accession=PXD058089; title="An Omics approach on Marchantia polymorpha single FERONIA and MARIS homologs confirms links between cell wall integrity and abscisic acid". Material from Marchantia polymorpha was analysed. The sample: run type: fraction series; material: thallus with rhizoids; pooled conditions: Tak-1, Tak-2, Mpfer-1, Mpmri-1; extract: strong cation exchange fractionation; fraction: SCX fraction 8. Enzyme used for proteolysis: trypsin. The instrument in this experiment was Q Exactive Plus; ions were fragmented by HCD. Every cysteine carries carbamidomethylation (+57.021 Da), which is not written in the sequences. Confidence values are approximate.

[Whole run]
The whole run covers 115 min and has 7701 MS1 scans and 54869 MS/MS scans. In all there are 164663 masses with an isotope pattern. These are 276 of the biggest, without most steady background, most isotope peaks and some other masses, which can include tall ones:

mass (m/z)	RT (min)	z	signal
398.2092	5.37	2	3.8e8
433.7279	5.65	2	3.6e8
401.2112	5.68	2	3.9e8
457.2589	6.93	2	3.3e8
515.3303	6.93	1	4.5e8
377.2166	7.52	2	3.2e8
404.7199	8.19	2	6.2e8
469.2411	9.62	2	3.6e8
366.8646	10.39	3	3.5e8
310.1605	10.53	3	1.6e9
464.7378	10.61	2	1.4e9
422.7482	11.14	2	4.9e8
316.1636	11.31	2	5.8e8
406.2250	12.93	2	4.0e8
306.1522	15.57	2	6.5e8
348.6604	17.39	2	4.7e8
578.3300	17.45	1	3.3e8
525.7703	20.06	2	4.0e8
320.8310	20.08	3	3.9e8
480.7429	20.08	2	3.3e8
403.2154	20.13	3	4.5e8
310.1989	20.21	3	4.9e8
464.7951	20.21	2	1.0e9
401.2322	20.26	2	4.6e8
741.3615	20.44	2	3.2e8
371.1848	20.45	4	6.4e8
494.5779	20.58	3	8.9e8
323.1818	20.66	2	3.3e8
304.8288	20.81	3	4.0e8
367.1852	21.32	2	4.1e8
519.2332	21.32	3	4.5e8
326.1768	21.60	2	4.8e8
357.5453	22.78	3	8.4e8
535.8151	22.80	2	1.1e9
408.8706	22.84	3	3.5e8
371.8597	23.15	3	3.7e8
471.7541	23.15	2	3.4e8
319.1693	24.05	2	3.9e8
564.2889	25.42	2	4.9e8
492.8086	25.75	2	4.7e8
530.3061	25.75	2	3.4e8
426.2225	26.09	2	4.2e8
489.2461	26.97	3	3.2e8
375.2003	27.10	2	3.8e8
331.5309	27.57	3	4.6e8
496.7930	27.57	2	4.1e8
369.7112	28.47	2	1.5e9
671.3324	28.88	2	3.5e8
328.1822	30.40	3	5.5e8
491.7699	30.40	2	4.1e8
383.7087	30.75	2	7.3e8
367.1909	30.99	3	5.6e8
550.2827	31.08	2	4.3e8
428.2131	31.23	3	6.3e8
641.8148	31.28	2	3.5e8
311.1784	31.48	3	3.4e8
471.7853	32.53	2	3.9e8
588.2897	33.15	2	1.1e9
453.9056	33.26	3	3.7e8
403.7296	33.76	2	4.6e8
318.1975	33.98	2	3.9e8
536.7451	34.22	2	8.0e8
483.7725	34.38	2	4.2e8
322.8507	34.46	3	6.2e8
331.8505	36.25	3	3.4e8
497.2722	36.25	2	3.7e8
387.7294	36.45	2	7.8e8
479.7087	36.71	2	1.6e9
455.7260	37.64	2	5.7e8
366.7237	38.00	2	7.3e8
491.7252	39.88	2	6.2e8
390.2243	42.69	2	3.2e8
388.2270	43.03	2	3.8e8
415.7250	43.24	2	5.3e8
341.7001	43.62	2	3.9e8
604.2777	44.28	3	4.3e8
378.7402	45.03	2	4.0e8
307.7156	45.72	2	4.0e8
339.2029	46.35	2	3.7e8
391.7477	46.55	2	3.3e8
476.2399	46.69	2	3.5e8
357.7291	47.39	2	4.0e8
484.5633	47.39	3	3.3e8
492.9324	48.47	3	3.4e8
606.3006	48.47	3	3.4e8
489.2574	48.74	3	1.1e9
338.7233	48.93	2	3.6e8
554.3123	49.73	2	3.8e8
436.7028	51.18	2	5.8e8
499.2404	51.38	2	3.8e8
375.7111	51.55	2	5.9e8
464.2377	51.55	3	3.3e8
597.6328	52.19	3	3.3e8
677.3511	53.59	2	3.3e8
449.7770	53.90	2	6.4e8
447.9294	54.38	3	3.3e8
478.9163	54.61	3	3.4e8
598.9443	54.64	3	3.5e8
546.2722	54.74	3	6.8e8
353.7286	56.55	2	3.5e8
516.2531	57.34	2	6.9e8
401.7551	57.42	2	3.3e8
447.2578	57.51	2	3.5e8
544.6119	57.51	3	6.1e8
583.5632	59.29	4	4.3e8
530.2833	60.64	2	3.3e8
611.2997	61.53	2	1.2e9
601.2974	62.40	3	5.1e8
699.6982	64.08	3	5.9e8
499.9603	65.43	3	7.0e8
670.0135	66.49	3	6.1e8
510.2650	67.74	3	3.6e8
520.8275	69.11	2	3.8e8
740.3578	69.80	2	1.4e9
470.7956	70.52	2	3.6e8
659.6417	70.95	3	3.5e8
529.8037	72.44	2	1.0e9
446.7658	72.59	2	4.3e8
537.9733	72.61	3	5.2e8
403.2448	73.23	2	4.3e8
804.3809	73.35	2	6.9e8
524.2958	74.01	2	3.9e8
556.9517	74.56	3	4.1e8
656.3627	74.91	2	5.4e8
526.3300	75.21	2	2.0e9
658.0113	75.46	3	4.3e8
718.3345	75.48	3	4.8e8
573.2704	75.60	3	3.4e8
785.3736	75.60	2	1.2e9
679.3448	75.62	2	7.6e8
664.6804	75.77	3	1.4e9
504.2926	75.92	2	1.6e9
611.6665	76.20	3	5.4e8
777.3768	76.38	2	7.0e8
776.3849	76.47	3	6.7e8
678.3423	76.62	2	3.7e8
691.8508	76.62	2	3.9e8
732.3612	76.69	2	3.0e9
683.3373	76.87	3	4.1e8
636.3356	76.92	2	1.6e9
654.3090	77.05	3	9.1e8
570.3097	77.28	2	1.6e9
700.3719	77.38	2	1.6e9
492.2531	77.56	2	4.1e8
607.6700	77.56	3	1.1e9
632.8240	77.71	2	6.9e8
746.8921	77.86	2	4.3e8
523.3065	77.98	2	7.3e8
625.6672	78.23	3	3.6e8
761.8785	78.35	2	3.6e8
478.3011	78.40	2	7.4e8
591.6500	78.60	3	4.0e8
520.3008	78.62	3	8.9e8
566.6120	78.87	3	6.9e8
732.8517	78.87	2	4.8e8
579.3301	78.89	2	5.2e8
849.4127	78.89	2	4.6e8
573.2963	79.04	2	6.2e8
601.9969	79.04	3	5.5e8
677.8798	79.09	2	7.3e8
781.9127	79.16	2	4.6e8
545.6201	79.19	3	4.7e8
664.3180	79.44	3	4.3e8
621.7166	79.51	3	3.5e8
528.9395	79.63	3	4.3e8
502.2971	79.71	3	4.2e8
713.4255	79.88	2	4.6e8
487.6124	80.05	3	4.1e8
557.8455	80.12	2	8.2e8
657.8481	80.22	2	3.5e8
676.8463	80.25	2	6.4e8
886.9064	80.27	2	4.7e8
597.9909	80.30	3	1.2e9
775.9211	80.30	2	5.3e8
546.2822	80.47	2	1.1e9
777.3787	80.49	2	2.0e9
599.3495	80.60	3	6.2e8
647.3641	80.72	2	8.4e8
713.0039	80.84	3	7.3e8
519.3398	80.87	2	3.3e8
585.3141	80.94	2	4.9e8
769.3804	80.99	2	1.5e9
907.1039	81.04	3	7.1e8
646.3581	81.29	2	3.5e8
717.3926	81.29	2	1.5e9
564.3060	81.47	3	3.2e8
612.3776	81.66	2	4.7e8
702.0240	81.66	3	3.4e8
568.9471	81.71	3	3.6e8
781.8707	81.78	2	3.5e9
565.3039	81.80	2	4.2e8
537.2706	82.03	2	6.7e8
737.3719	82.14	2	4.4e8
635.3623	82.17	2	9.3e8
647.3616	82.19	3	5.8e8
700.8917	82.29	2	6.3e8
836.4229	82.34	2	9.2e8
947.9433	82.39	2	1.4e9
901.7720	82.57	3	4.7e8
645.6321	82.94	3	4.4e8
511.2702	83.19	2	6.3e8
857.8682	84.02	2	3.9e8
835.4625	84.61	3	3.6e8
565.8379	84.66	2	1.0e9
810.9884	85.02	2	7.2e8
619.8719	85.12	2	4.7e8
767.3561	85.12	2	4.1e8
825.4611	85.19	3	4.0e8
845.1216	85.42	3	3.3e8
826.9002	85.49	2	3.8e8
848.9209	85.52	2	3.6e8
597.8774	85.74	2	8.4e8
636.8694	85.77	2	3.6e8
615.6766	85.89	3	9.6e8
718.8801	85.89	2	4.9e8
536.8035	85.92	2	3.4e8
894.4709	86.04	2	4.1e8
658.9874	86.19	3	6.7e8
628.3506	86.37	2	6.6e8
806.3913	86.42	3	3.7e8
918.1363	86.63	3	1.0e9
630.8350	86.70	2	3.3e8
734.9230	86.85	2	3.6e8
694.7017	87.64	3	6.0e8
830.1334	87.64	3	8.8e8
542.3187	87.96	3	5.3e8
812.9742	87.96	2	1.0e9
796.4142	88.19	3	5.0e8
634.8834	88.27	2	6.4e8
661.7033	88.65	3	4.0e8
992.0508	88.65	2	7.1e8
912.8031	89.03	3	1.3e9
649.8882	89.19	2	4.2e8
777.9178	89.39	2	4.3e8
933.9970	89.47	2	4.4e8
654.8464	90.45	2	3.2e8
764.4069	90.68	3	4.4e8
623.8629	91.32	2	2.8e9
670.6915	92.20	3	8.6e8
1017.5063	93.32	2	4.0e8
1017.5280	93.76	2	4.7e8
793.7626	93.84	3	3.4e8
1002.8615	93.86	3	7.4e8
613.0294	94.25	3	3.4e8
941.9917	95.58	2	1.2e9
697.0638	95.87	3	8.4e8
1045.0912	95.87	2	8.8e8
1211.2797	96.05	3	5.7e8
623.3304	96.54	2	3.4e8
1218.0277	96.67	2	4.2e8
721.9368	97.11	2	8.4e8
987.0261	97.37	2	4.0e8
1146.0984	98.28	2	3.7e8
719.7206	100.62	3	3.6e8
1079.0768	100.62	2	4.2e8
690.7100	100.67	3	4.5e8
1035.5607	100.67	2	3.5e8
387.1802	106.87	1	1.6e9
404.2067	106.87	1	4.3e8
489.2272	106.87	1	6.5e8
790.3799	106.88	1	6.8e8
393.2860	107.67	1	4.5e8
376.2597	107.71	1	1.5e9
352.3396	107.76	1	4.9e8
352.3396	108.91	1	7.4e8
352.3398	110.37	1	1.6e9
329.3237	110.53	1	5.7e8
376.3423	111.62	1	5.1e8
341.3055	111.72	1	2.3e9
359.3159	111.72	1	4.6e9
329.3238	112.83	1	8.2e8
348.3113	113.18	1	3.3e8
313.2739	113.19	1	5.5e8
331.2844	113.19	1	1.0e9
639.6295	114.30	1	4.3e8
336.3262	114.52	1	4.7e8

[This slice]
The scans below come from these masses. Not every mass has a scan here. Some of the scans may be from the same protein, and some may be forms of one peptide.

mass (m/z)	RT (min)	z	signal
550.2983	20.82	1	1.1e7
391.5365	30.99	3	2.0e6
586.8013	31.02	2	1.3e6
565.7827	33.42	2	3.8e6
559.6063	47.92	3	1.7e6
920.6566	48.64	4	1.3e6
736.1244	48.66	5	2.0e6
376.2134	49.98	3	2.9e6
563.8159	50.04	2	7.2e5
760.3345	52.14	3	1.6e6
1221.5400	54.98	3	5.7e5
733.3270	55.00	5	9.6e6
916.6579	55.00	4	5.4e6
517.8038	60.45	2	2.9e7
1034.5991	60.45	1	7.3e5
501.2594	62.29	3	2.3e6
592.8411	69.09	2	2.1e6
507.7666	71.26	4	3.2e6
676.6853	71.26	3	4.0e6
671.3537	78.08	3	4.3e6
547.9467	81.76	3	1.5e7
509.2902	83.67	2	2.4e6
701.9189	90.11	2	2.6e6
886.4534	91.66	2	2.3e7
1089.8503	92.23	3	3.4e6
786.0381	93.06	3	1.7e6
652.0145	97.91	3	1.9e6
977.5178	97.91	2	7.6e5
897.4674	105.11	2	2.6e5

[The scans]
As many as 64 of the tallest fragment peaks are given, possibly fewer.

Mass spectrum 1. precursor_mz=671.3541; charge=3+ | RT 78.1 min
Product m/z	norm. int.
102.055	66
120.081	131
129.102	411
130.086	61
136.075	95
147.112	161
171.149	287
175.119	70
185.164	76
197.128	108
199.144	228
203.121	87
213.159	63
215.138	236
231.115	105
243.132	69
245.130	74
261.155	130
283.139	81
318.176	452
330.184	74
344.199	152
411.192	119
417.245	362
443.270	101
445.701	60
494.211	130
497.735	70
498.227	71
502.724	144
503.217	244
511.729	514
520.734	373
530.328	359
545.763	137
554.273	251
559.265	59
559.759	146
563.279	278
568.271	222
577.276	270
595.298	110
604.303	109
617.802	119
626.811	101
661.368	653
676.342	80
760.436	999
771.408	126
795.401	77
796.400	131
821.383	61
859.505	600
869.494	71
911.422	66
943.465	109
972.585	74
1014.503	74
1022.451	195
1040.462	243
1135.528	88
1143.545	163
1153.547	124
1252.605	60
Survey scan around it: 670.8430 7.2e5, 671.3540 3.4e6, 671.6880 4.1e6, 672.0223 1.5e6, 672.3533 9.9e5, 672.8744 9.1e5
First choice: ELKDHTDSNIVVMLVGNK (confidence 99%)
Protein: Uncharacterized protein (AXG93_3084s1050, A0A176VMB7)
Fragment matches:
a1 102.055
y1-H2O 129.102
y1-NH3 130.086
y1 147.112
internal VV-CO 171.149
internal IV-CO 185.164
internal VV 199.144
internal VM-CO 203.121
internal IV 213.159
a2 215.138
internal VM 231.115
b2 243.132
internal ML 245.130
y2 261.155
y3 318.176
internal VVM 330.184
internal VML 344.199
b7-H2O(2+) 411.192
y4 417.245
internal IVVM 443.270
b9-H2O(2+) 511.729
b9(2+) 520.734
y5 530.328
b10-H2O(2+) 568.271
b10(2+) 577.276
b11-H2O(2+) 617.802
b11(2+) 626.811
y6 661.368
b12(2+) 676.342
y7 760.436
b7-H2O 821.383
y8 859.505
y9 972.585
b9-H2O 1022.451
b9 1040.462
b10-H2O 1135.528
b10 1153.547
b11 1252.605

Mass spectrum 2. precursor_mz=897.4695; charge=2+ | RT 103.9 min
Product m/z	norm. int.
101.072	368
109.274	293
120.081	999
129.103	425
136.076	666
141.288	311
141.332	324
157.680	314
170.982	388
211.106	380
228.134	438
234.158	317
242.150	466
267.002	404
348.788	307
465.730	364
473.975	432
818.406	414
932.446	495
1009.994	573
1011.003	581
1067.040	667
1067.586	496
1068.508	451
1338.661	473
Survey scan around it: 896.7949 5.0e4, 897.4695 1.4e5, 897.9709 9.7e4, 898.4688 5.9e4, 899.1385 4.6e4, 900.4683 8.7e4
First choice: no confident match

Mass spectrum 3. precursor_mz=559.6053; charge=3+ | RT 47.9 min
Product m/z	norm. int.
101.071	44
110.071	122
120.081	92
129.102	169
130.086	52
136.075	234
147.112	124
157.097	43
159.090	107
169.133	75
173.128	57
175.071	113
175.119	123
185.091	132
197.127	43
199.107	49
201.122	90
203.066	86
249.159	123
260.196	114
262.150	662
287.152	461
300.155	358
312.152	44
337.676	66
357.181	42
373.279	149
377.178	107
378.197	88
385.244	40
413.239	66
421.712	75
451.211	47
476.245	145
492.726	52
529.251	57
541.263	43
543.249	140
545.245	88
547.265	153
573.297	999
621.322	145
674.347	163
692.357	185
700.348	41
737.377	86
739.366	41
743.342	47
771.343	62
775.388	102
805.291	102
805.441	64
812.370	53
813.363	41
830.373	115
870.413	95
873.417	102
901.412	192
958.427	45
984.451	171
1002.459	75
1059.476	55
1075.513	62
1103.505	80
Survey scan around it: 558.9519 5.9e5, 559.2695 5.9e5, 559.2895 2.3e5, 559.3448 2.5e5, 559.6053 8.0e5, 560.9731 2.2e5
First choice: DSWRPTSATTPVDSR at M+1 (confidence 99%)
Protein: MPN domain-containing protein (Mp_1g14340, A0AAF6AQ26)
Fragment matches:
imm W 159.090
internal PV-CO 169.133
a2 175.071
y1 175.119
internal PV 197.127
internal PT 199.107
b2 203.066
y2 262.150
y5(2+) 287.152
internal TTP 300.155
internal PVD 312.152
y6(2+) 337.676
y3 377.178
b8(2+) 451.211
y4 476.245
b9-H2O(2+) 492.726
b10-H2O(2+) 543.249
b4 545.245
y5 573.297
y6 674.347
y13(2+) 737.377
b6 743.342
y7 775.388
b7-H2O 812.370
b7 830.373
a8 873.417
b8 901.412
b9-H2O 984.451
b9 1002.459
a10 1075.513
b10 1103.505

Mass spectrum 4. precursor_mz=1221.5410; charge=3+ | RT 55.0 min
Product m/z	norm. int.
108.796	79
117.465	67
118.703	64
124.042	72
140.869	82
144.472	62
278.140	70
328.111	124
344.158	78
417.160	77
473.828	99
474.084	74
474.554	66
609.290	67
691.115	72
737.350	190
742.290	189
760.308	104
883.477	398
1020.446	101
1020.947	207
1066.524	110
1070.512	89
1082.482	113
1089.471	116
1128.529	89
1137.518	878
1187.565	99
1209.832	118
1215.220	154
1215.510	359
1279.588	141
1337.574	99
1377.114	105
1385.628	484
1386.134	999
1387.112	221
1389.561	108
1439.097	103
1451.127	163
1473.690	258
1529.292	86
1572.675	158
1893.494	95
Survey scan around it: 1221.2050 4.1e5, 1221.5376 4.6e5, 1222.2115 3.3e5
First choice: ESEATGNAMPDNAVPHGEENHPSSGFDGQVVSHTR at M+2 (confidence 60%); or something unlisted (confidence 40%)
Protein: PH domain-containing protein (AXG93_829s1100, A0A176W255), if the peptide is right
Fragment matches:
b3-H2O 328.111
internal ATGN 344.158
b4 417.160
y14(2+) 737.350
b8-H2O 742.290
b8 760.308
y8 883.477
y19(2+) 1020.446
y19(2+)+i 1020.947
y10-NH3 1128.529
y21(2+) 1137.518
p-NH3(3+) 1215.220
y24(2+) 1279.588
y26-NH3(2+) 1377.114
y26(2+) 1385.628
y26(2+)+i 1386.134
b27(2+) 1389.561
y27(2+) 1451.127
y14 1473.690
b31-NH3(2+) 1572.675

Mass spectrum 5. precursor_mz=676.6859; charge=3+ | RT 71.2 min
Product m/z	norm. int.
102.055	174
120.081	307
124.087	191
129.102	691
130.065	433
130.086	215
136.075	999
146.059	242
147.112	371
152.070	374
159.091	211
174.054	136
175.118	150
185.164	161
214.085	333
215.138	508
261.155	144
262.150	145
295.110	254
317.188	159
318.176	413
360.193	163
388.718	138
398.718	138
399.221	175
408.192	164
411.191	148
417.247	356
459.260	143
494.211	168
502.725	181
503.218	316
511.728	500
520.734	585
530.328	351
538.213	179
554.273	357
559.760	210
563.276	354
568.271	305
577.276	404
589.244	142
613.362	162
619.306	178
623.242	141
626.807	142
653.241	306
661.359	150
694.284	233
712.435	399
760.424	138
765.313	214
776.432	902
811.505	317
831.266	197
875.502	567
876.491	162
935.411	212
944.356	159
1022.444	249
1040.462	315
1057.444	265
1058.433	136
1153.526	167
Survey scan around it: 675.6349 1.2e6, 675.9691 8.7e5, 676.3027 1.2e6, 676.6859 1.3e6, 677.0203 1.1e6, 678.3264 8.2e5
Against scan 1, the neutral mass is about 16.00 Da heavier. Recurring here: scan 1's b9(2+), b10(2+), b11(2+), y1, y2, y3, y4 and y5. Moved by the same mass: that scan's y7 to 776.432, y8 to 875.502.
First choice: ELKDHTDSNIVVM(+15.99)LVGNK (confidence 90%)
Protein: Uncharacterized protein (AXG93_3084s1050, A0A176VMB7)
Fragment matches:
a1 102.055
y1-H2O 129.102
y1-NH3 130.086
y1 147.112
a2 215.138
y2 261.155
y3 318.176
internal VM(+15.99)L 360.193
y7(2+) 388.718
b7-H2O(2+) 411.191
y4 417.247
internal IVVM(+15.99) 459.260
b9-H2O(2+) 511.728
b9(2+) 520.734
y5 530.328
b10-H2O(2+) 568.271
b10(2+) 577.276
y6-CH4SO 613.362
b11(2+) 626.807
y7-CH4SO 712.435
y7 776.432
y8-CH4SO 811.505
y8 875.502
b9-H2O 1022.444
b9 1040.462

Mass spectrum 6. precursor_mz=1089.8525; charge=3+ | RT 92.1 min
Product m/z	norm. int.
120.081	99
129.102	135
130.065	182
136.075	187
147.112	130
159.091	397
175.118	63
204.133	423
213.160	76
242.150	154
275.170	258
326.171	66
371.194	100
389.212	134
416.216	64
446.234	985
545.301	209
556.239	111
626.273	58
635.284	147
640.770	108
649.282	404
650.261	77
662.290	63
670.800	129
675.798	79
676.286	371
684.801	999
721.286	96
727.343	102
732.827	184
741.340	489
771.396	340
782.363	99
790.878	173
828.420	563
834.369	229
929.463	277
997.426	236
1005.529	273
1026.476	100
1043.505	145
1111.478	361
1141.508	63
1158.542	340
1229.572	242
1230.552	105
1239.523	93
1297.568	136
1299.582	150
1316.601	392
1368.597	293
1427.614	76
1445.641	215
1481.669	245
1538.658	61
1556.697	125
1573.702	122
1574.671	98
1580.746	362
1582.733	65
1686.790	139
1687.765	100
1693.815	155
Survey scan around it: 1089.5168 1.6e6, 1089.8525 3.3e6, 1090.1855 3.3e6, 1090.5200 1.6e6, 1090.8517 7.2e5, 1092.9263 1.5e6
First choice: NPADHDALYNWALVLQESADNTGPEVGNAGK at M+1 (confidence 99%)
Protein: PH domain-containing protein (AXG93_829s1100, A0A176W255)
Fragment matches:
y1-H2O 129.102
imm Y 136.075
y1 147.112
imm W 159.091
y2 204.133
internal LV 213.160
internal LQ 242.150
y3 275.170
internal PEV 326.171
internal LQE 371.194
y4 389.212
y5 446.234
y6 545.301
b10(2+) 556.239
b11-NH3(2+) 640.770
b11(2+) 649.282
b12-H2O(2+) 675.798
b12-NH3(2+) 676.286
b12(2+) 684.801
b7 721.286
b13-NH3(2+) 732.827
b13(2+) 741.340
y8 771.396
b14-NH3(2+) 782.363
b14(2+) 790.878
y9 828.420
b8 834.369
y10 929.463
b9 997.426
y11-NH3 1026.476
y11 1043.505
b10 1111.478
y12-NH3 1141.508
y12 1158.542
y13 1229.572
b11 1297.568
y14-NH3 1299.582
y14 1316.601
b12 1368.597
y15-H2O 1427.614
y15 1445.641
b13 1481.669
y16-NH3 1556.697
y16 1573.702
b14 1580.746
y17 1686.790
b15 1693.815

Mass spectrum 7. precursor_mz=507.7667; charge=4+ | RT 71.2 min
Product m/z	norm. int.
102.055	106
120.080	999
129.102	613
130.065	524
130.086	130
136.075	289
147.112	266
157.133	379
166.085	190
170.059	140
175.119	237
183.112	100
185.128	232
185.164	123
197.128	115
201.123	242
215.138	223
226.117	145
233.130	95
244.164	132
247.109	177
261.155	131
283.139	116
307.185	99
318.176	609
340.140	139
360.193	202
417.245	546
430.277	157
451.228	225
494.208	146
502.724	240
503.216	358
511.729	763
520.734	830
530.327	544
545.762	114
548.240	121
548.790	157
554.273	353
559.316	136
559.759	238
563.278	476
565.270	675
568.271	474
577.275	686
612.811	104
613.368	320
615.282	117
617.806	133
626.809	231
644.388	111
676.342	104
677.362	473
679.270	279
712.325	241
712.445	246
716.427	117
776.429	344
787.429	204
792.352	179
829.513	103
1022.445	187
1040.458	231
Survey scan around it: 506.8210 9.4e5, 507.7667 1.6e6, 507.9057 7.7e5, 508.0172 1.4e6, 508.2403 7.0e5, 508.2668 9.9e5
The same neutral mass as scan 5, in a different charge state and at about the same time. Recurring here: scan 5's b10(2+), b11(2+), y1, y2, y3, y4, y5 and y7.
First choice: ELKDHTDSNIVVM(+15.99)LVGNK (confidence 99%)
Protein: Uncharacterized protein (AXG93_3084s1050, A0A176VMB7)
Fragment matches:
a1 102.055
y1-H2O 129.102
y1-NH3 130.086
y1 147.112
a2 215.138
internal VM(+15.99) 247.109
y2 261.155
y3 318.176
internal VM(+15.99)L 360.193
y4 417.245
b12(3+) 451.228
b9-H2O(2+) 511.729
b9(2+) 520.734
y5 530.327
b10-H2O(2+) 568.271
b10(2+) 577.275
y6-CH4SO 613.368
b11-H2O(2+) 617.806
b11(2+) 626.809
b12(2+) 676.342
y6 677.362
y7 776.429
b9-H2O 1022.445
b9 1040.458

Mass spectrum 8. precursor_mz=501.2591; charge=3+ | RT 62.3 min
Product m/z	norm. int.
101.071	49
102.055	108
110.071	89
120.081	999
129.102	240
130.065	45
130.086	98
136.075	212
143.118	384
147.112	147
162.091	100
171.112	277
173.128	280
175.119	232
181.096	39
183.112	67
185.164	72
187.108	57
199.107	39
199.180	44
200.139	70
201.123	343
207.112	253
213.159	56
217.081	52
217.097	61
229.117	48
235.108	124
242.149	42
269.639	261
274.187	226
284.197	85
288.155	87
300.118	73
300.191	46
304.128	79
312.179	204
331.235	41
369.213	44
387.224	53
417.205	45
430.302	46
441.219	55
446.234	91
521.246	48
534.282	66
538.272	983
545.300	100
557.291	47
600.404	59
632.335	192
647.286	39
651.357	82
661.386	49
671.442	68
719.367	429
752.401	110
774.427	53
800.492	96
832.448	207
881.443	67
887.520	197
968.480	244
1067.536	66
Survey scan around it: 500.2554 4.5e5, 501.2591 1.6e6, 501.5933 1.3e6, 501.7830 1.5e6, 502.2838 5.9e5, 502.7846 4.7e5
First choice: FSSLVSETIPEHR (confidence 99%)
Protein: MPN domain-containing protein (Mp_1g14340, A0AAF6AQ26)
Fragment matches:
imm E 102.055
imm H 110.071
imm F 120.081
internal SL-CO 173.128
y1 175.119
internal SL-H2O 183.112
internal LV-CO 185.164
internal VS 187.108
internal SL 201.123
a2 207.112
internal LV 213.159
internal SE 217.081
b2-H2O 217.097
b2 235.108
y4(2+) 269.639
internal SSL 288.155
internal SLV 300.191
b3-H2O 304.128
y2 312.179
internal SSLV 387.224
b4-H2O 417.205
y3 441.219
y4-NH3 521.246
b5 534.282
y4 538.272
y5 651.357
y6 752.401
y7 881.443
y8 968.480
y9 1067.536

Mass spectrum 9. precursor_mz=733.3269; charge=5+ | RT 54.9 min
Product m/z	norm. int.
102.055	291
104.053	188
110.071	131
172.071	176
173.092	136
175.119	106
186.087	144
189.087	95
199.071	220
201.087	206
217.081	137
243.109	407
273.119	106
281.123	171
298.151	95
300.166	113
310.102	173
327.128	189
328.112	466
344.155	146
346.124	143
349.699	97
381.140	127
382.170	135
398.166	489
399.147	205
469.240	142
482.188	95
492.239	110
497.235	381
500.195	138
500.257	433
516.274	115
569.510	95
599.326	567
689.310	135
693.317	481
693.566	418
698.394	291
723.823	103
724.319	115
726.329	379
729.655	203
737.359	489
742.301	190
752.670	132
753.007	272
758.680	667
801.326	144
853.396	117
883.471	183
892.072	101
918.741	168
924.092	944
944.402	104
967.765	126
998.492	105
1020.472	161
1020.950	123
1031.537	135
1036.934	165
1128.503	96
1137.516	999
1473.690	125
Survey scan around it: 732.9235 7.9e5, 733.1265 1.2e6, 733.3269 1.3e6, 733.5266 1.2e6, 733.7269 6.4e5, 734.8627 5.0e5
First choice: ESEATGNAMPDNAVPHGEENHPSSGFDGQVVSHTR at M+2 (confidence 85%); or something unlisted (confidence 15%)
Protein: PH domain-containing protein (AXG93_829s1100, A0A176W255)
Fragment matches:
a1 102.055
imm M 104.053
imm H 110.071
internal GN 172.071
internal AT 173.092
y1 175.119
internal NA 186.087
a2 189.087
b2-H2O 199.071
internal EA 201.087
b2 217.081
internal GNA 243.109
internal TGN 273.119
y5(2+) 300.166
internal PDN 327.128
b3-H2O 328.112
internal ATGN 344.155
b3 346.124
y6(2+) 349.699
internal PDNA 398.166
b4-H2O 399.147
internal PDNAV 497.235
b5-H2O 500.195
y4 500.257
y5 599.326
y6 698.394
y20(3+) 726.329
y14(2+) 737.359
b8-H2O 742.301
y21(3+) 758.680
y24(3+) 853.396
y8 883.471
y26(3+) 924.092
y27(3+) 967.765
y9 998.492
y19(2+) 1020.472
y21-H2O(2+) 1128.503
y21(2+) 1137.516
y14 1473.690

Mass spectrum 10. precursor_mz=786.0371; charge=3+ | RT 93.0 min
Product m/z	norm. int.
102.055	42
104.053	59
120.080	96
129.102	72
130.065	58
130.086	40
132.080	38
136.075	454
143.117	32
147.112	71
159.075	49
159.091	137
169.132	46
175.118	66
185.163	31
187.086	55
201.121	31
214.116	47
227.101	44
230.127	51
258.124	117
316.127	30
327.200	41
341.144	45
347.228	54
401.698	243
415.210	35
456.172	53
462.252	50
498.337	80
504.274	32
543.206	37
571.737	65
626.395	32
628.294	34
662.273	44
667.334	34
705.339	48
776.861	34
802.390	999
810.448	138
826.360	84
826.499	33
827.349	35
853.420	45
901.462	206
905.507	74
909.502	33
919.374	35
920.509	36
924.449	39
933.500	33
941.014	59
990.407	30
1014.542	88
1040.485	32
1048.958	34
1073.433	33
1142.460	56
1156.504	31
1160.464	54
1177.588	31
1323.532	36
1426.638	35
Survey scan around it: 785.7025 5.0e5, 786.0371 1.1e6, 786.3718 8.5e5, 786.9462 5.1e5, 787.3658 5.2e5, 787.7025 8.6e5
First choice: AWTNWEMATSYLVPNEDSLK at M+1 (confidence 90%)
Protein: Proline iminopeptidase (AXG93_3256s1180, A0A176VKK5)
Fragment matches:
imm E 102.055
imm M 104.053
y1-H2O 129.102
y1-NH3 130.086
imm Y 136.075
y1 147.112
imm W 159.091
internal SL 201.121
a2 230.127
b2 258.124
internal WE 316.127
internal PNE 341.144
y3 347.228
y7(2+) 401.698
internal PNED 456.172
y4 462.252
internal PNEDS 543.206
y6 705.339
y7 802.390
y8 901.462
b7 919.374
b8 990.407
y9 1014.542
y18-H2O(2+) 1040.485
b11-H2O 1323.532

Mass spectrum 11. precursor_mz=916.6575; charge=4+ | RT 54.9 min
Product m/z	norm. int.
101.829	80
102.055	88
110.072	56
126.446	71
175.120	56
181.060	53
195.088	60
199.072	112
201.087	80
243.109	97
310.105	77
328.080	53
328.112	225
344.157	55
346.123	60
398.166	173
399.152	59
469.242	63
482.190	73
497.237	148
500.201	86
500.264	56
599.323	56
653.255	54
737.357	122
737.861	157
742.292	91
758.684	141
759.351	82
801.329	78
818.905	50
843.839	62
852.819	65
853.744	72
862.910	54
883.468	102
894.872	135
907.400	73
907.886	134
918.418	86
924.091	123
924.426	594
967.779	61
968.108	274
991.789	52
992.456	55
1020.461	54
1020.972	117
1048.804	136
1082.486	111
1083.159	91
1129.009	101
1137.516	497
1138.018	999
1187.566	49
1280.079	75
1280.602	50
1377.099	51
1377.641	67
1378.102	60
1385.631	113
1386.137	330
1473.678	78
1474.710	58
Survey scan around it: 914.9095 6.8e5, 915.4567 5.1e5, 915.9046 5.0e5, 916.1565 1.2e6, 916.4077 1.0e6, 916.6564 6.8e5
First choice: ESEATGNAMPDNAVPHGEENHPSSGFDGQVVSHTR at M+3 (confidence 80%); or ESEATGNAMPDN(+0.98)AVPHGEENHPSSGFDGQVVSHTR at M+2 (confidence 10%)
Deamidation and a 13C precursor both add about 1 Da.
Protein: PH domain-containing protein (AXG93_829s1100, A0A176W255)
Fragment matches (best match):
a1 102.055
imm H 110.072
y1 175.120
b2-H2O 199.072
internal GNA 243.109
b3-H2O 328.112
internal ATGN 344.157
b3 346.123
internal PDNA 398.166
b4-H2O 399.152
internal PDNAV 497.237
b5-H2O 500.201
y4 500.264
y5 599.323
y14(2+) 737.357
y14(2+)+i 737.861
b8-H2O 742.292
y21(3+) 758.684
y16(2+) 862.910
y8 883.468
y17-H2O(2+) 918.418
y26(3+) 924.091
y26(3+)+i 924.426
y27(3+) 967.779
y27(3+)+i 968.108
y19(2+) 1020.461
y21-NH3(2+) 1129.009
y21(2+) 1137.516
y21(2+)+i 1138.018
y26-NH3(2+) 1377.099
y26(2+) 1385.631
y26(2+)+i 1386.137

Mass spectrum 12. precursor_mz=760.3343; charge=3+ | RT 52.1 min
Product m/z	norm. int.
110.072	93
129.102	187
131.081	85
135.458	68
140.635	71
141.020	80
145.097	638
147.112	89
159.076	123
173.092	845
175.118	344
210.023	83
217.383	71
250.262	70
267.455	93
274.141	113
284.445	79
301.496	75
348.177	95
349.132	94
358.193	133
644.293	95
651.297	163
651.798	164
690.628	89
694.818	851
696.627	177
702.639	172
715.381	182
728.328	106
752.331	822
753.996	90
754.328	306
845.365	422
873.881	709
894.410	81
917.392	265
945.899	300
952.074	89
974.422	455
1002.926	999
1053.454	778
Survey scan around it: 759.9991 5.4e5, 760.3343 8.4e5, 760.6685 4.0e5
First choice: TATGGGSGWDSGGGNWDRPSAER at M+1 (confidence 99%)
Protein: S1 motif domain-containing protein (AXG93_4448s1170, A0A176VE59)
Fragment matches:
internal TG-CO 131.081
a2 145.097
internal TG 159.076
b2 173.092
y1 175.118
b3 274.141
y6(2+) 358.193
y12(2+) 651.297
y12(2+)+i 651.798
y13(2+) 694.818
y21(3+) 702.639
y6 715.381
y14(2+) 752.331
p-H2O(3+) 753.996
p-NH3(3+) 754.328
y15(2+) 845.365
y16(2+) 873.881
y17(2+) 917.392
y18(2+) 945.899
y19(2+) 974.422
y20(2+) 1002.926
y21(2+) 1053.454

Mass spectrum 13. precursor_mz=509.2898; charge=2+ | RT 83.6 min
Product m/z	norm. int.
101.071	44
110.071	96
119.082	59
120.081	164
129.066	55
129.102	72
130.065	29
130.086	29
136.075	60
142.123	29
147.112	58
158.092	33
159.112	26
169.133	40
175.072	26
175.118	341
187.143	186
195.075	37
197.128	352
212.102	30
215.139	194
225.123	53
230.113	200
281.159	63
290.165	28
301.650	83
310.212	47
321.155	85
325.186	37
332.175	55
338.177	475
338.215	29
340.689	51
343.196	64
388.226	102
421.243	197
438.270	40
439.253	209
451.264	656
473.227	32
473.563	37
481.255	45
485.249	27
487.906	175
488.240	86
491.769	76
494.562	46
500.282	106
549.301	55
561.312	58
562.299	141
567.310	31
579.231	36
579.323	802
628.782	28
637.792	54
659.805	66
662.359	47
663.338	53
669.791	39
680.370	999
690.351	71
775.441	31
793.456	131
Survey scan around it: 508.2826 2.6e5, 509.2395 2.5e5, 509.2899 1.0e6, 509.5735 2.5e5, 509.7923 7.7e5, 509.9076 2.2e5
First choice: (-17.03)-QILTQIYR (confidence 99%)
Protein: Uncharacterized protein (AXG93_3084s1050, A0A176VMB7)
Fragment matches:
imm Q 101.071
imm Y 136.075
y1-NH3 158.092
y1 175.118
internal LT-CO 187.143
a2 197.128
internal TQ-H2O 212.102
internal LT 215.139
b2 225.123
internal TQ 230.113
y4(2+) 290.165
a3 310.212
y2-NH3 321.155
internal LTQ-H2O 325.186
y5-NH3(2+) 332.175
y2 338.177
y5(2+) 340.689
internal LTQ 343.196
y6-H2O(2+) 388.226
b4-H2O 421.243
b4 439.253
y3 451.264
p-H2O(2+) 500.282
b5-H2O 549.301
y4-H2O 561.312
y4-NH3 562.299
b5 567.310
y4 579.323
y5-H2O 662.359
y5-NH3 663.338
y5 680.370
y6-H2O 775.441
y6 793.456

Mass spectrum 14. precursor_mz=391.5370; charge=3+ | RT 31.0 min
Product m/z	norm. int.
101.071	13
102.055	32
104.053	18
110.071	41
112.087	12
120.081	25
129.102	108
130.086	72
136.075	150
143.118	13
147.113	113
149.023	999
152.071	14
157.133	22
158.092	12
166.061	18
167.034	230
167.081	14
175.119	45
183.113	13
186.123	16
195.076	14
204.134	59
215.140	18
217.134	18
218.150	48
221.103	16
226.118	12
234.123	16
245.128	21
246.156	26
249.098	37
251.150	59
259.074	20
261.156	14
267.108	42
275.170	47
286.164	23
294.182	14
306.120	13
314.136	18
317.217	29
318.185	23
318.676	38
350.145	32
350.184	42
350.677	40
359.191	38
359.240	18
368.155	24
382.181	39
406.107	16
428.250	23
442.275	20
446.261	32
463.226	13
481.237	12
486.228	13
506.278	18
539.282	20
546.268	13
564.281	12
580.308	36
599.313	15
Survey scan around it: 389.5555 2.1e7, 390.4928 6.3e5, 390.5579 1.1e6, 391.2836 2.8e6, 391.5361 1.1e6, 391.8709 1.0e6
First choice: IHPESYEVAK (confidence 95%)
Protein: S1 motif domain-containing protein (AXG93_4448s1170, A0A176VE59)
Fragment matches:
imm E 102.055
imm H 110.071
y1-H2O 129.102
y1-NH3 130.086
imm Y 136.075
y1 147.113
y2 218.150
b2 251.150
y3 317.217
y4-H2O 428.250
y4 446.261
b5-H2O 546.268
b5 564.281

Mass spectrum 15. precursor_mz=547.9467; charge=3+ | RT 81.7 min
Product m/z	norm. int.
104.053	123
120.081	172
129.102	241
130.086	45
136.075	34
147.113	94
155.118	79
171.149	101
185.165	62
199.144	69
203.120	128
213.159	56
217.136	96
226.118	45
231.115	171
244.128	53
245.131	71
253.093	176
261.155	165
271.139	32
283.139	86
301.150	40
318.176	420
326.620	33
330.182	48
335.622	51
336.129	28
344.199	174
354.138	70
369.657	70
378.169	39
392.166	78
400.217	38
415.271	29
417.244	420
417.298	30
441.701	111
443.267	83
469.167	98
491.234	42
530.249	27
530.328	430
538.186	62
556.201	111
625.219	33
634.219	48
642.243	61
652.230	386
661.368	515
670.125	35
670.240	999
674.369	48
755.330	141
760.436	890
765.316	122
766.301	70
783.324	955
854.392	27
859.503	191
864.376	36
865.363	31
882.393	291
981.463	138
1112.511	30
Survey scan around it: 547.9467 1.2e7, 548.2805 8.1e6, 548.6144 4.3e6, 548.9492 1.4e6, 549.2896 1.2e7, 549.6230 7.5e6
Compared with scan 1, the neutral mass is about 370.22 Da lighter. The peaks in common include that scan's y1, y2, y3, y4, y5, y6, y7 and y8. Moved by the same mass, divided by the ion's charge: scan 1's b9 to 670.240 (b6 here), b9(2+) to 335.622 (b6(2+) here), b10 to 783.324 (b7 here), b10(2+) to 392.166 (b7(2+) here), b11 to 882.393 (b8 here).
First choice: DHTDSNIVVMLVGNK (confidence 99%)
Protein: Uncharacterized protein (AXG93_3084s1050, A0A176VMB7)
Fragment matches:
imm M 104.053
y1-H2O 129.102
y1-NH3 130.086
y1 147.113
internal VV-CO 171.149
internal IV-CO 185.165
internal VV 199.144
internal VM-CO 203.120
internal IV 213.159
internal ML-CO 217.136
internal VM 231.115
y2-NH3 244.128
internal ML 245.131
b2 253.093
y2 261.155
internal VGN 271.139
y3-NH3 301.150
y3 318.176
b6-H2O(2+) 326.620
internal VVM 330.182
b6(2+) 335.622
b3-H2O 336.129
internal VML 344.199
b3 354.138
b7(2+) 392.166
y4-NH3 400.217
y4 417.244
b8(2+) 441.701
internal IVVM 443.267
b4 469.167
b9(2+) 491.234
y5 530.328
b5-H2O 538.186
b5 556.201
a6 642.243
b6-H2O 652.230
y6 661.368
b6 670.240
a7 755.330
y7 760.436
b7-H2O 765.316
b7-NH3 766.301
b7 783.324
a8 854.392
y8 859.503
b8-H2O 864.376
b8-NH3 865.363
b8 882.393
b9 981.463
b10 1112.511

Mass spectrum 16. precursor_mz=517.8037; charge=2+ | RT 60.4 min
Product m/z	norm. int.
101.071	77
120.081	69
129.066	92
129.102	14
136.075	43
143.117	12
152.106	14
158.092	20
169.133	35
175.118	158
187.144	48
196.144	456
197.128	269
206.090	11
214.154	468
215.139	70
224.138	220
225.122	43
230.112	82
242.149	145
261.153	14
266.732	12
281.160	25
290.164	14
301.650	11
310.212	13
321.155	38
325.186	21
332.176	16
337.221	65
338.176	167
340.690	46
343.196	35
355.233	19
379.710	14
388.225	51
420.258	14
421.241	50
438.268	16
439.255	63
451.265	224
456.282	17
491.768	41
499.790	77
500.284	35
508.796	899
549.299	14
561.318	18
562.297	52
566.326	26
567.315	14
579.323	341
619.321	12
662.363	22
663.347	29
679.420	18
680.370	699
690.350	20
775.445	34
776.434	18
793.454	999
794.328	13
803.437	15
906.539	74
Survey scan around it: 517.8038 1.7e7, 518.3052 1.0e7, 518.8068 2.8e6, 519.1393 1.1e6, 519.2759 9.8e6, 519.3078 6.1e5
Relative to scan 13, the neutral mass is about 17.03 Da heavier. The peaks in common include that scan's y1, y3, y4, y4(2+), y5, y5(2+) and y6. Moved by the same mass: that scan's b2 to 242.149, b4 to 456.282.
First choice: QILTQIYR (confidence 99%)
Protein: Uncharacterized protein (AXG93_3084s1050, A0A176VMB7)
Fragment matches:
a1 101.071
imm Y 136.075
y1-NH3 158.092
y1 175.118
internal LT-CO 187.144
internal LT-H2O 197.128
a2 214.154
internal LT 215.139
b2-H2O 224.138
b2-NH3 225.122
internal TQ 230.112
b2 242.149
y4(2+) 290.164
y2-NH3 321.155
internal LTQ-H2O 325.186
y5-NH3(2+) 332.176
b3-H2O 337.221
y5(2+) 340.690
internal LTQ 343.196
b3 355.233
y6-H2O(2+) 388.225
b4-H2O 438.268
b4-NH3 439.255
y3 451.265
b4 456.282
p-H2O(2+) 508.796
y4-NH3 562.297
b5-H2O 566.326
b5-NH3 567.315
y4 579.323
y5-H2O 662.363
y5-NH3 663.347
y5 680.370
y6-H2O 775.445
y6-NH3 776.434
y6 793.454
y7 906.539

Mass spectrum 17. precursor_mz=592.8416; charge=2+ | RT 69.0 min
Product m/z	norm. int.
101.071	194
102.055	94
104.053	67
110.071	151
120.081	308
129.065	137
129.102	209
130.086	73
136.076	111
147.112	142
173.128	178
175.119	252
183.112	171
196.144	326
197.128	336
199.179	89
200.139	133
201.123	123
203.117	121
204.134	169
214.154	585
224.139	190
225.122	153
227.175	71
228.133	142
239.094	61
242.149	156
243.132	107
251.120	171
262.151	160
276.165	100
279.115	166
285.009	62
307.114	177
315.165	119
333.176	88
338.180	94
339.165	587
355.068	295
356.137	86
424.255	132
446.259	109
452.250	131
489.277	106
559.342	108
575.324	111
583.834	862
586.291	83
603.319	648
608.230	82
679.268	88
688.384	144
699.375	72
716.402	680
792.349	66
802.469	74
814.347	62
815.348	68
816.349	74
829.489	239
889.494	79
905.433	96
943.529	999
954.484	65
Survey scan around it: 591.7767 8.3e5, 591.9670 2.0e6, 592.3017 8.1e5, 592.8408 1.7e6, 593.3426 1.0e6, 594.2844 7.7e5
First choice: QINLLNNVTR (confidence 99%)
Protein: MPN domain-containing protein (Mp_1g14340, A0AAF6AQ26)
Fragment matches:
a1 101.071
internal VT-CO 173.128
y1 175.119
internal VT-H2O 183.112
internal LL-CO 199.179
internal IN-CO 200.139
internal VT 201.123
a2 214.154
b2-H2O 224.139
b2-NH3 225.122
internal LL 227.175
internal IN 228.133
b2 242.149
y2 276.165
internal NVT 315.165
b3-H2O 338.180
b3-NH3 339.165
b4-NH3 452.250
y4 489.277
p-H2O(2+) 583.834
y5-NH3 586.291
y5 603.319
y6-NH3 699.375
y6 716.402
y7 829.489
y8 943.529
Likely interfering peptide: MSHVSTGGGASLELLEGK [z=3] - y1 147.112, y2 204.134, y3 333.176, b3 356.137, y4 446.259, y5 559.342, y6 688.384, b9 814.347

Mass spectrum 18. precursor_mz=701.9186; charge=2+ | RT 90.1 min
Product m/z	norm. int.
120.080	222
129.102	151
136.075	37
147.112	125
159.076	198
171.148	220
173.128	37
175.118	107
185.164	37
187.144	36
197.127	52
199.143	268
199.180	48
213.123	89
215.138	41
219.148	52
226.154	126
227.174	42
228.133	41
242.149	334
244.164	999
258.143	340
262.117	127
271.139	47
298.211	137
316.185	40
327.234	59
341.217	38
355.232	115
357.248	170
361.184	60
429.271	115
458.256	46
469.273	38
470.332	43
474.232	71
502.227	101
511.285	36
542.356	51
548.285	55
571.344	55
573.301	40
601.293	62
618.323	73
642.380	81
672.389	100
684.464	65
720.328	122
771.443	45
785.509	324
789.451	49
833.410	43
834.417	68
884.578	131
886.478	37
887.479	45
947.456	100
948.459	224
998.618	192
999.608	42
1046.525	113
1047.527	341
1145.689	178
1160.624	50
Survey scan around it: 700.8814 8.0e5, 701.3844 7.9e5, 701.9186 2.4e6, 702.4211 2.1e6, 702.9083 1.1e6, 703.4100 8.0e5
First choice: TGVFNVTTLIIPK (confidence 99%)
Protein: MPN domain-containing protein (Mp_1g14340, A0AAF6AQ26)
Fragment matches:
imm F 120.080
y1-H2O 129.102
y1 147.112
b2 159.076
internal TL-CO 187.144
internal TL-H2O 197.127
internal LI-CO 199.180
internal TL 215.138
y2-H2O 226.154
internal LI 227.174
y2 244.164
b3 258.143
internal FN 262.117
internal TTL 316.185
y3 357.248
internal VFN 361.184
internal TTLI 429.271
y4 470.332
b5-NH3 502.227
b6-NH3 601.293
b6 618.323
y6 684.464
y7 785.509
y8 884.578
y9 998.618
y10 1145.689

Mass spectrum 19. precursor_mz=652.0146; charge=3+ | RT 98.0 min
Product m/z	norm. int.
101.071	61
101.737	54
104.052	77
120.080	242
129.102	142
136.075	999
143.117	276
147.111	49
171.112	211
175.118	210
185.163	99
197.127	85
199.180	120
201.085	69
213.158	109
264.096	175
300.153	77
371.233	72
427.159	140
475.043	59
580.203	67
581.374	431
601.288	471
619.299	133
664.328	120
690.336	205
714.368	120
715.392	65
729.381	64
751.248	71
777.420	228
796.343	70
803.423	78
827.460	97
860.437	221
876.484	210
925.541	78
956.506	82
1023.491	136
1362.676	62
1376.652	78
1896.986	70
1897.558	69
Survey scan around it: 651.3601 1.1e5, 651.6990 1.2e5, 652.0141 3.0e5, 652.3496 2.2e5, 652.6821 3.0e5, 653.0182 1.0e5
First choice: AVYNLGTVLYGLAEDTVR (confidence 90%)
Protein: PH domain-containing protein (AXG93_829s1100, A0A176W255)
Fragment matches:
imm Y 136.075
a2 143.117
b2 171.112
y1 175.118
internal VL-CO 185.163
internal AE 201.085
internal VL 213.158
b6-NH3 601.288
y5 619.299
y6 690.336
y7 803.423
y8 860.437
y9 1023.491

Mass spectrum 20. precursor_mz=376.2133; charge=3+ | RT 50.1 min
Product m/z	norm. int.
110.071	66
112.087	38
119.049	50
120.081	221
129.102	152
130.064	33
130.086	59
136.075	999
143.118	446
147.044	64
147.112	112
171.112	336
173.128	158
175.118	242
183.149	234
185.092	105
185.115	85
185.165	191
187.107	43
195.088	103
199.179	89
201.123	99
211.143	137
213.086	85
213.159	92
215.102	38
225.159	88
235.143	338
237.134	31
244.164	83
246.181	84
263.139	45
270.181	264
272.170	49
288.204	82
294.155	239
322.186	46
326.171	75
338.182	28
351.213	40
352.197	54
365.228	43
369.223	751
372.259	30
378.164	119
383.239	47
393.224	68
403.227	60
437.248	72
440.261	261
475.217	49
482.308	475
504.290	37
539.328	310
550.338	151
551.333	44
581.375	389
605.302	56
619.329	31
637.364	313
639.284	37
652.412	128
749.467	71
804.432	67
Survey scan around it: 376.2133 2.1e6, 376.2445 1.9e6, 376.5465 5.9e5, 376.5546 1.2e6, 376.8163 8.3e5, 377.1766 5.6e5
First choice: YVDPLVGHVK (confidence 99%)
Protein: S1 motif domain-containing protein (AXG93_4448s1170, A0A176VE59)
Fragment matches:
imm H 110.071
y1-H2O 129.102
y1-NH3 130.086
imm Y 136.075
y1 147.112
a2 235.143
y2 246.181
b2 263.139
internal VGH 294.155
internal DPL 326.171
y3-H2O 365.228
b3 378.164
y3 383.239
internal VGHV 393.224
y4 440.261
b4 475.217
internal PLVGH 504.290
y5 539.328
y6 652.412
y7 749.467
Likely interfering peptide: GLVLPPR [z=2] - b2 171.112, y1 175.118, b3 270.181, y2 272.170, y3 369.223, y4 482.308, y5 581.375

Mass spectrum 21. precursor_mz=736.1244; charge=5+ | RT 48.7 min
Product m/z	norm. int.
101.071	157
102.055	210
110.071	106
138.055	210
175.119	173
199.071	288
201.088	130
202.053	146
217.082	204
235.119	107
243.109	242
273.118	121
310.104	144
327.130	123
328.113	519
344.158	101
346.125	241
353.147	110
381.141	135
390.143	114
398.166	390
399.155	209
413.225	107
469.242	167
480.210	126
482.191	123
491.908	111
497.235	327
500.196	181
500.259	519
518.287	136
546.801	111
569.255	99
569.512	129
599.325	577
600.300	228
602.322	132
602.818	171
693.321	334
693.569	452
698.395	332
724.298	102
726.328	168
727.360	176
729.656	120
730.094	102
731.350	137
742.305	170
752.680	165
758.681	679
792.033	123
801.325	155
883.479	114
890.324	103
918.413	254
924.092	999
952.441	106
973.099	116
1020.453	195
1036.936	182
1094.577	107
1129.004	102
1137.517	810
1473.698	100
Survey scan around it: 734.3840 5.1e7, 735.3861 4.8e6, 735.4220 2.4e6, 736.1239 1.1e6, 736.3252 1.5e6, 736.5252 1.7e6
First choice: ESEATGNAM(+15.99)PDNAVPHGEENHPSSGFDGQVVSHTR (confidence 90%)
Protein: PH domain-containing protein (AXG93_829s1100, A0A176W255)
Fragment matches:
imm Q 101.071
a1 102.055
imm H 110.071
y1 175.119
b2-H2O 199.071
internal EA 201.088
b2 217.082
internal PH 235.119
internal GNA 243.109
internal TGN 273.118
internal PDN 327.130
b3-H2O 328.113
internal ATGN 344.158
b3 346.125
internal GNAM(+15.99) 390.143
internal PDNA 398.166
b4-H2O 399.155
y3 413.225
y14(3+) 491.908
internal PDNAV 497.235
b5-H2O 500.196
y4 500.259
y5 599.325
y6 698.395
y20(3+) 726.328
b8-H2O 742.305
y21(3+) 758.681
y8 883.479
b9-NH3 890.324
y26(3+) 924.092
y27(3+) 973.099
y19(2+) 1020.453
y21-NH3(2+) 1129.004
y21(2+) 1137.517
y14 1473.698

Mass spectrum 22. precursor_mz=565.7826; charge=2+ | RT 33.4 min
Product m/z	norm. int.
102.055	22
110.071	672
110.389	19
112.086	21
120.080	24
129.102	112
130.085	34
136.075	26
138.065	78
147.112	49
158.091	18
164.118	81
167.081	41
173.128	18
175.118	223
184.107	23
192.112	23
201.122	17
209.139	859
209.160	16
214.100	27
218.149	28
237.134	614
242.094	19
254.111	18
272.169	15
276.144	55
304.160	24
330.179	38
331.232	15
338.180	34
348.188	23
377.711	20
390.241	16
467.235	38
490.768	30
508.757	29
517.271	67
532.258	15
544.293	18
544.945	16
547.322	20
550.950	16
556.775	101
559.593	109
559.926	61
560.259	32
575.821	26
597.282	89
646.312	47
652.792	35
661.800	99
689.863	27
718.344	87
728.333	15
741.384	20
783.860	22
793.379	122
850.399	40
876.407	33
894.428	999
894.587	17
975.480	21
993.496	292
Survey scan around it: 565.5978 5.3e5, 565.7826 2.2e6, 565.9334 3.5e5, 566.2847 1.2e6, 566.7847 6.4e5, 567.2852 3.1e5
First choice: HVTFENVER (confidence 99%)
Protein: Uncharacterized protein (AXG93_3084s1050, A0A176VMB7)
Fragment matches:
imm E 102.055
imm H 110.071
imm R-NH3 112.086
imm F 120.080
y1-NH3 158.091
internal VT-CO 173.128
y1 175.118
internal VT 201.122
a2 209.139
b2 237.134
y2 304.160
internal VTF-H2O 330.179
b3 338.180
internal VTF 348.188
b4-H2O 467.235
y4 517.271
p-H2O(2+) 556.775
y5 646.312
b6 728.333
y6 793.379
y7 894.428
y8-H2O 975.480
y8 993.496

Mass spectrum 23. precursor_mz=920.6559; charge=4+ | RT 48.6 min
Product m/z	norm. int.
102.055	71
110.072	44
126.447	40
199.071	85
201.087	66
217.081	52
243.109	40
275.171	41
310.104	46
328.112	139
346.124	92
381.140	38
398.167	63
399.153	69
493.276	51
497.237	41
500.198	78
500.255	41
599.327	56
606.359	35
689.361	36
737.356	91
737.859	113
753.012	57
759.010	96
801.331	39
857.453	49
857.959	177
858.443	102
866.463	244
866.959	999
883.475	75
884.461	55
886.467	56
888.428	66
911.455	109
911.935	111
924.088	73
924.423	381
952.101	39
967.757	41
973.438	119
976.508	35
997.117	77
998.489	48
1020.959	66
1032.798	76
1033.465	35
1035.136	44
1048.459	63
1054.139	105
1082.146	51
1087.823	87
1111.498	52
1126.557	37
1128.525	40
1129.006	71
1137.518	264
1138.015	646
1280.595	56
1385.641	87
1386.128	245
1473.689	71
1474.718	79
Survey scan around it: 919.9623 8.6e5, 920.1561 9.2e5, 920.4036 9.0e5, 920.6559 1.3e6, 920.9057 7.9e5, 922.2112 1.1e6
First choice: ESEATGNAM(+15.99)PDNAVPHGEEN(+0.98)HPSSGFDGQVVSHTR at M+2 (confidence 40%); or ESEATGNAM(+15.99)PDNAVPHGEENHPSSGFDGQVVSHTR at M+3 (confidence 35%); or ESEATGNAM(+15.99)PDN(+0.98)AVPHGEENHPSSGFDGQVVSHTR at M+2 (confidence 10%); or something unlisted (confidence 15%)
Deamidation and a 13C precursor both add about 1 Da.
Protein: PH domain-containing protein (AXG93_829s1100, A0A176W255)
Fragment matches (best match):
a1 102.055
imm H 110.072
b2-H2O 199.071
internal EA 201.087
b2 217.081
internal GNA 243.109
b3-H2O 328.112
b3 346.124
internal PDNA 398.167
b4-H2O 399.153
internal PDNAV 497.237
b5-H2O 500.198
y4 500.255
y5 599.327
y14(2+) 737.356
y14(2+)+i 737.859
y21(3+) 759.010
y8-NH3 866.463
y8 883.475
y26(3+) 924.423
y27(3+) 973.438
y28(3+) 997.117
y9 998.489
y19(2+) 1020.959
y29(3+) 1035.136
y30(3+) 1054.139
y31(3+) 1087.823
y32(3+) 1111.498
y10-NH3 1128.525
y21-H2O(2+) 1129.006
y21(2+) 1138.015
y26(2+) 1386.128
y14 1473.689

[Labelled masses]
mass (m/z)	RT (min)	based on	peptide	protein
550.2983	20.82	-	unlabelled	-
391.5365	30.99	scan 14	IHPESYEVAK	S1 motif domain-containing protein (A0A176VE59)
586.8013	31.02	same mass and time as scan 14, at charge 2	IHPESYEVAK	S1 motif domain-containing protein (A0A176VE59)
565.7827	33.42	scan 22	HVTFENVER	Uncharacterized protein (A0A176VMB7)
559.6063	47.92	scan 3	DSWRPTSATTPVDSR at M+1	MPN domain-containing protein (A0AAF6AQ26)
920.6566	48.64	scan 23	ESEATGNAM(+15.99)PDNAVPHGEEN(+0.98)HPSSGFDGQVVSHTR at M+2 (uncertain)	PH domain-containing protein (A0A176W255)
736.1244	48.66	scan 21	ESEATGNAM(+15.99)PDNAVPHGEENHPSSGFDGQVVSHTR	PH domain-containing protein (A0A176W255)
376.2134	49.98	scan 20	YVDPLVGHVK	S1 motif domain-containing protein (A0A176VE59)
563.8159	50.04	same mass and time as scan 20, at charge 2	YVDPLVGHVK	S1 motif domain-containing protein (A0A176VE59)
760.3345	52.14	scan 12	TATGGGSGWDSGGGNWDRPSAER at M+1	S1 motif domain-containing protein (A0A176VE59)
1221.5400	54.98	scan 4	ESEATGNAMPDNAVPHGEENHPSSGFDGQVVSHTR at M+2 (uncertain)	PH domain-containing protein (A0A176W255), if the peptide is right
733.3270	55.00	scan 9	ESEATGNAMPDNAVPHGEENHPSSGFDGQVVSHTR at M+2	PH domain-containing protein (A0A176W255)
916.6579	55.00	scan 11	ESEATGNAMPDNAVPHGEENHPSSGFDGQVVSHTR at M+3 (uncertain)	PH domain-containing protein (A0A176W255)
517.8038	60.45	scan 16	QILTQIYR	Uncharacterized protein (A0A176VMB7)
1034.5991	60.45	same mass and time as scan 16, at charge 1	QILTQIYR	Uncharacterized protein (A0A176VMB7)
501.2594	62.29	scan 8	FSSLVSETIPEHR	MPN domain-containing protein (A0AAF6AQ26)
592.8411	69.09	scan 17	QINLLNNVTR	MPN domain-containing protein (A0AAF6AQ26)
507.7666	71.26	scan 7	ELKDHTDSNIVVM(+15.99)LVGNK	Uncharacterized protein (A0A176VMB7)
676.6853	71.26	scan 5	ELKDHTDSNIVVM(+15.99)LVGNK	Uncharacterized protein (A0A176VMB7)
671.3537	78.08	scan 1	ELKDHTDSNIVVMLVGNK	Uncharacterized protein (A0A176VMB7)
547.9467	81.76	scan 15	DHTDSNIVVMLVGNK	Uncharacterized protein (A0A176VMB7)
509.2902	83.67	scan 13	(-17.03)-QILTQIYR	Uncharacterized protein (A0A176VMB7)
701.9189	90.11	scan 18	TGVFNVTTLIIPK	MPN domain-containing protein (A0AAF6AQ26)
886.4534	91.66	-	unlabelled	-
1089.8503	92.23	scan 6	NPADHDALYNWALVLQESADNTGPEVGNAGK at M+1	PH domain-containing protein (A0A176W255)
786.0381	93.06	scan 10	AWTNWEMATSYLVPNEDSLK at M+1	Proline iminopeptidase (A0A176VKK5)
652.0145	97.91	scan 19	AVYNLGTVLYGLAEDTVR	PH domain-containing protein (A0A176W255)
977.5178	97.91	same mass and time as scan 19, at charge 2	AVYNLGTVLYGLAEDTVR	PH domain-containing protein (A0A176W255)
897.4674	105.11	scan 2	unlabelled	-

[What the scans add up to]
- Scans 1, 5, 7, 13, 15, 16 and 22: 4 peptides of Uncharacterized protein (AXG93_3084s1050, A0A176VMB7). These scans cover residues 125-133, 137-154 and 196-203 of its 245 residues.
- Scans 3, 8, 17 and 18: 4 peptides of MPN domain-containing protein (Mp_1g14340, A0AAF6AQ26). These scans cover residues 55-67, 101-110, 160-174 and 360-372 of its 502 residues.
- Scans 6, 9, 11, 19, 21 and 23: 3 peptides of PH domain-containing protein (AXG93_829s1100, A0A176W255). These scans cover residues 124-158, 238-268 and 403-420 of its 602 residues. Scan 4 may belong here too.
- Scans 12, 14 and 20: 3 peptides of S1 motif domain-containing protein (AXG93_4448s1170, A0A176VE59). These scans cover residues 1038-1047, 1358-1367 and 1660-1682 of its 2094 residues.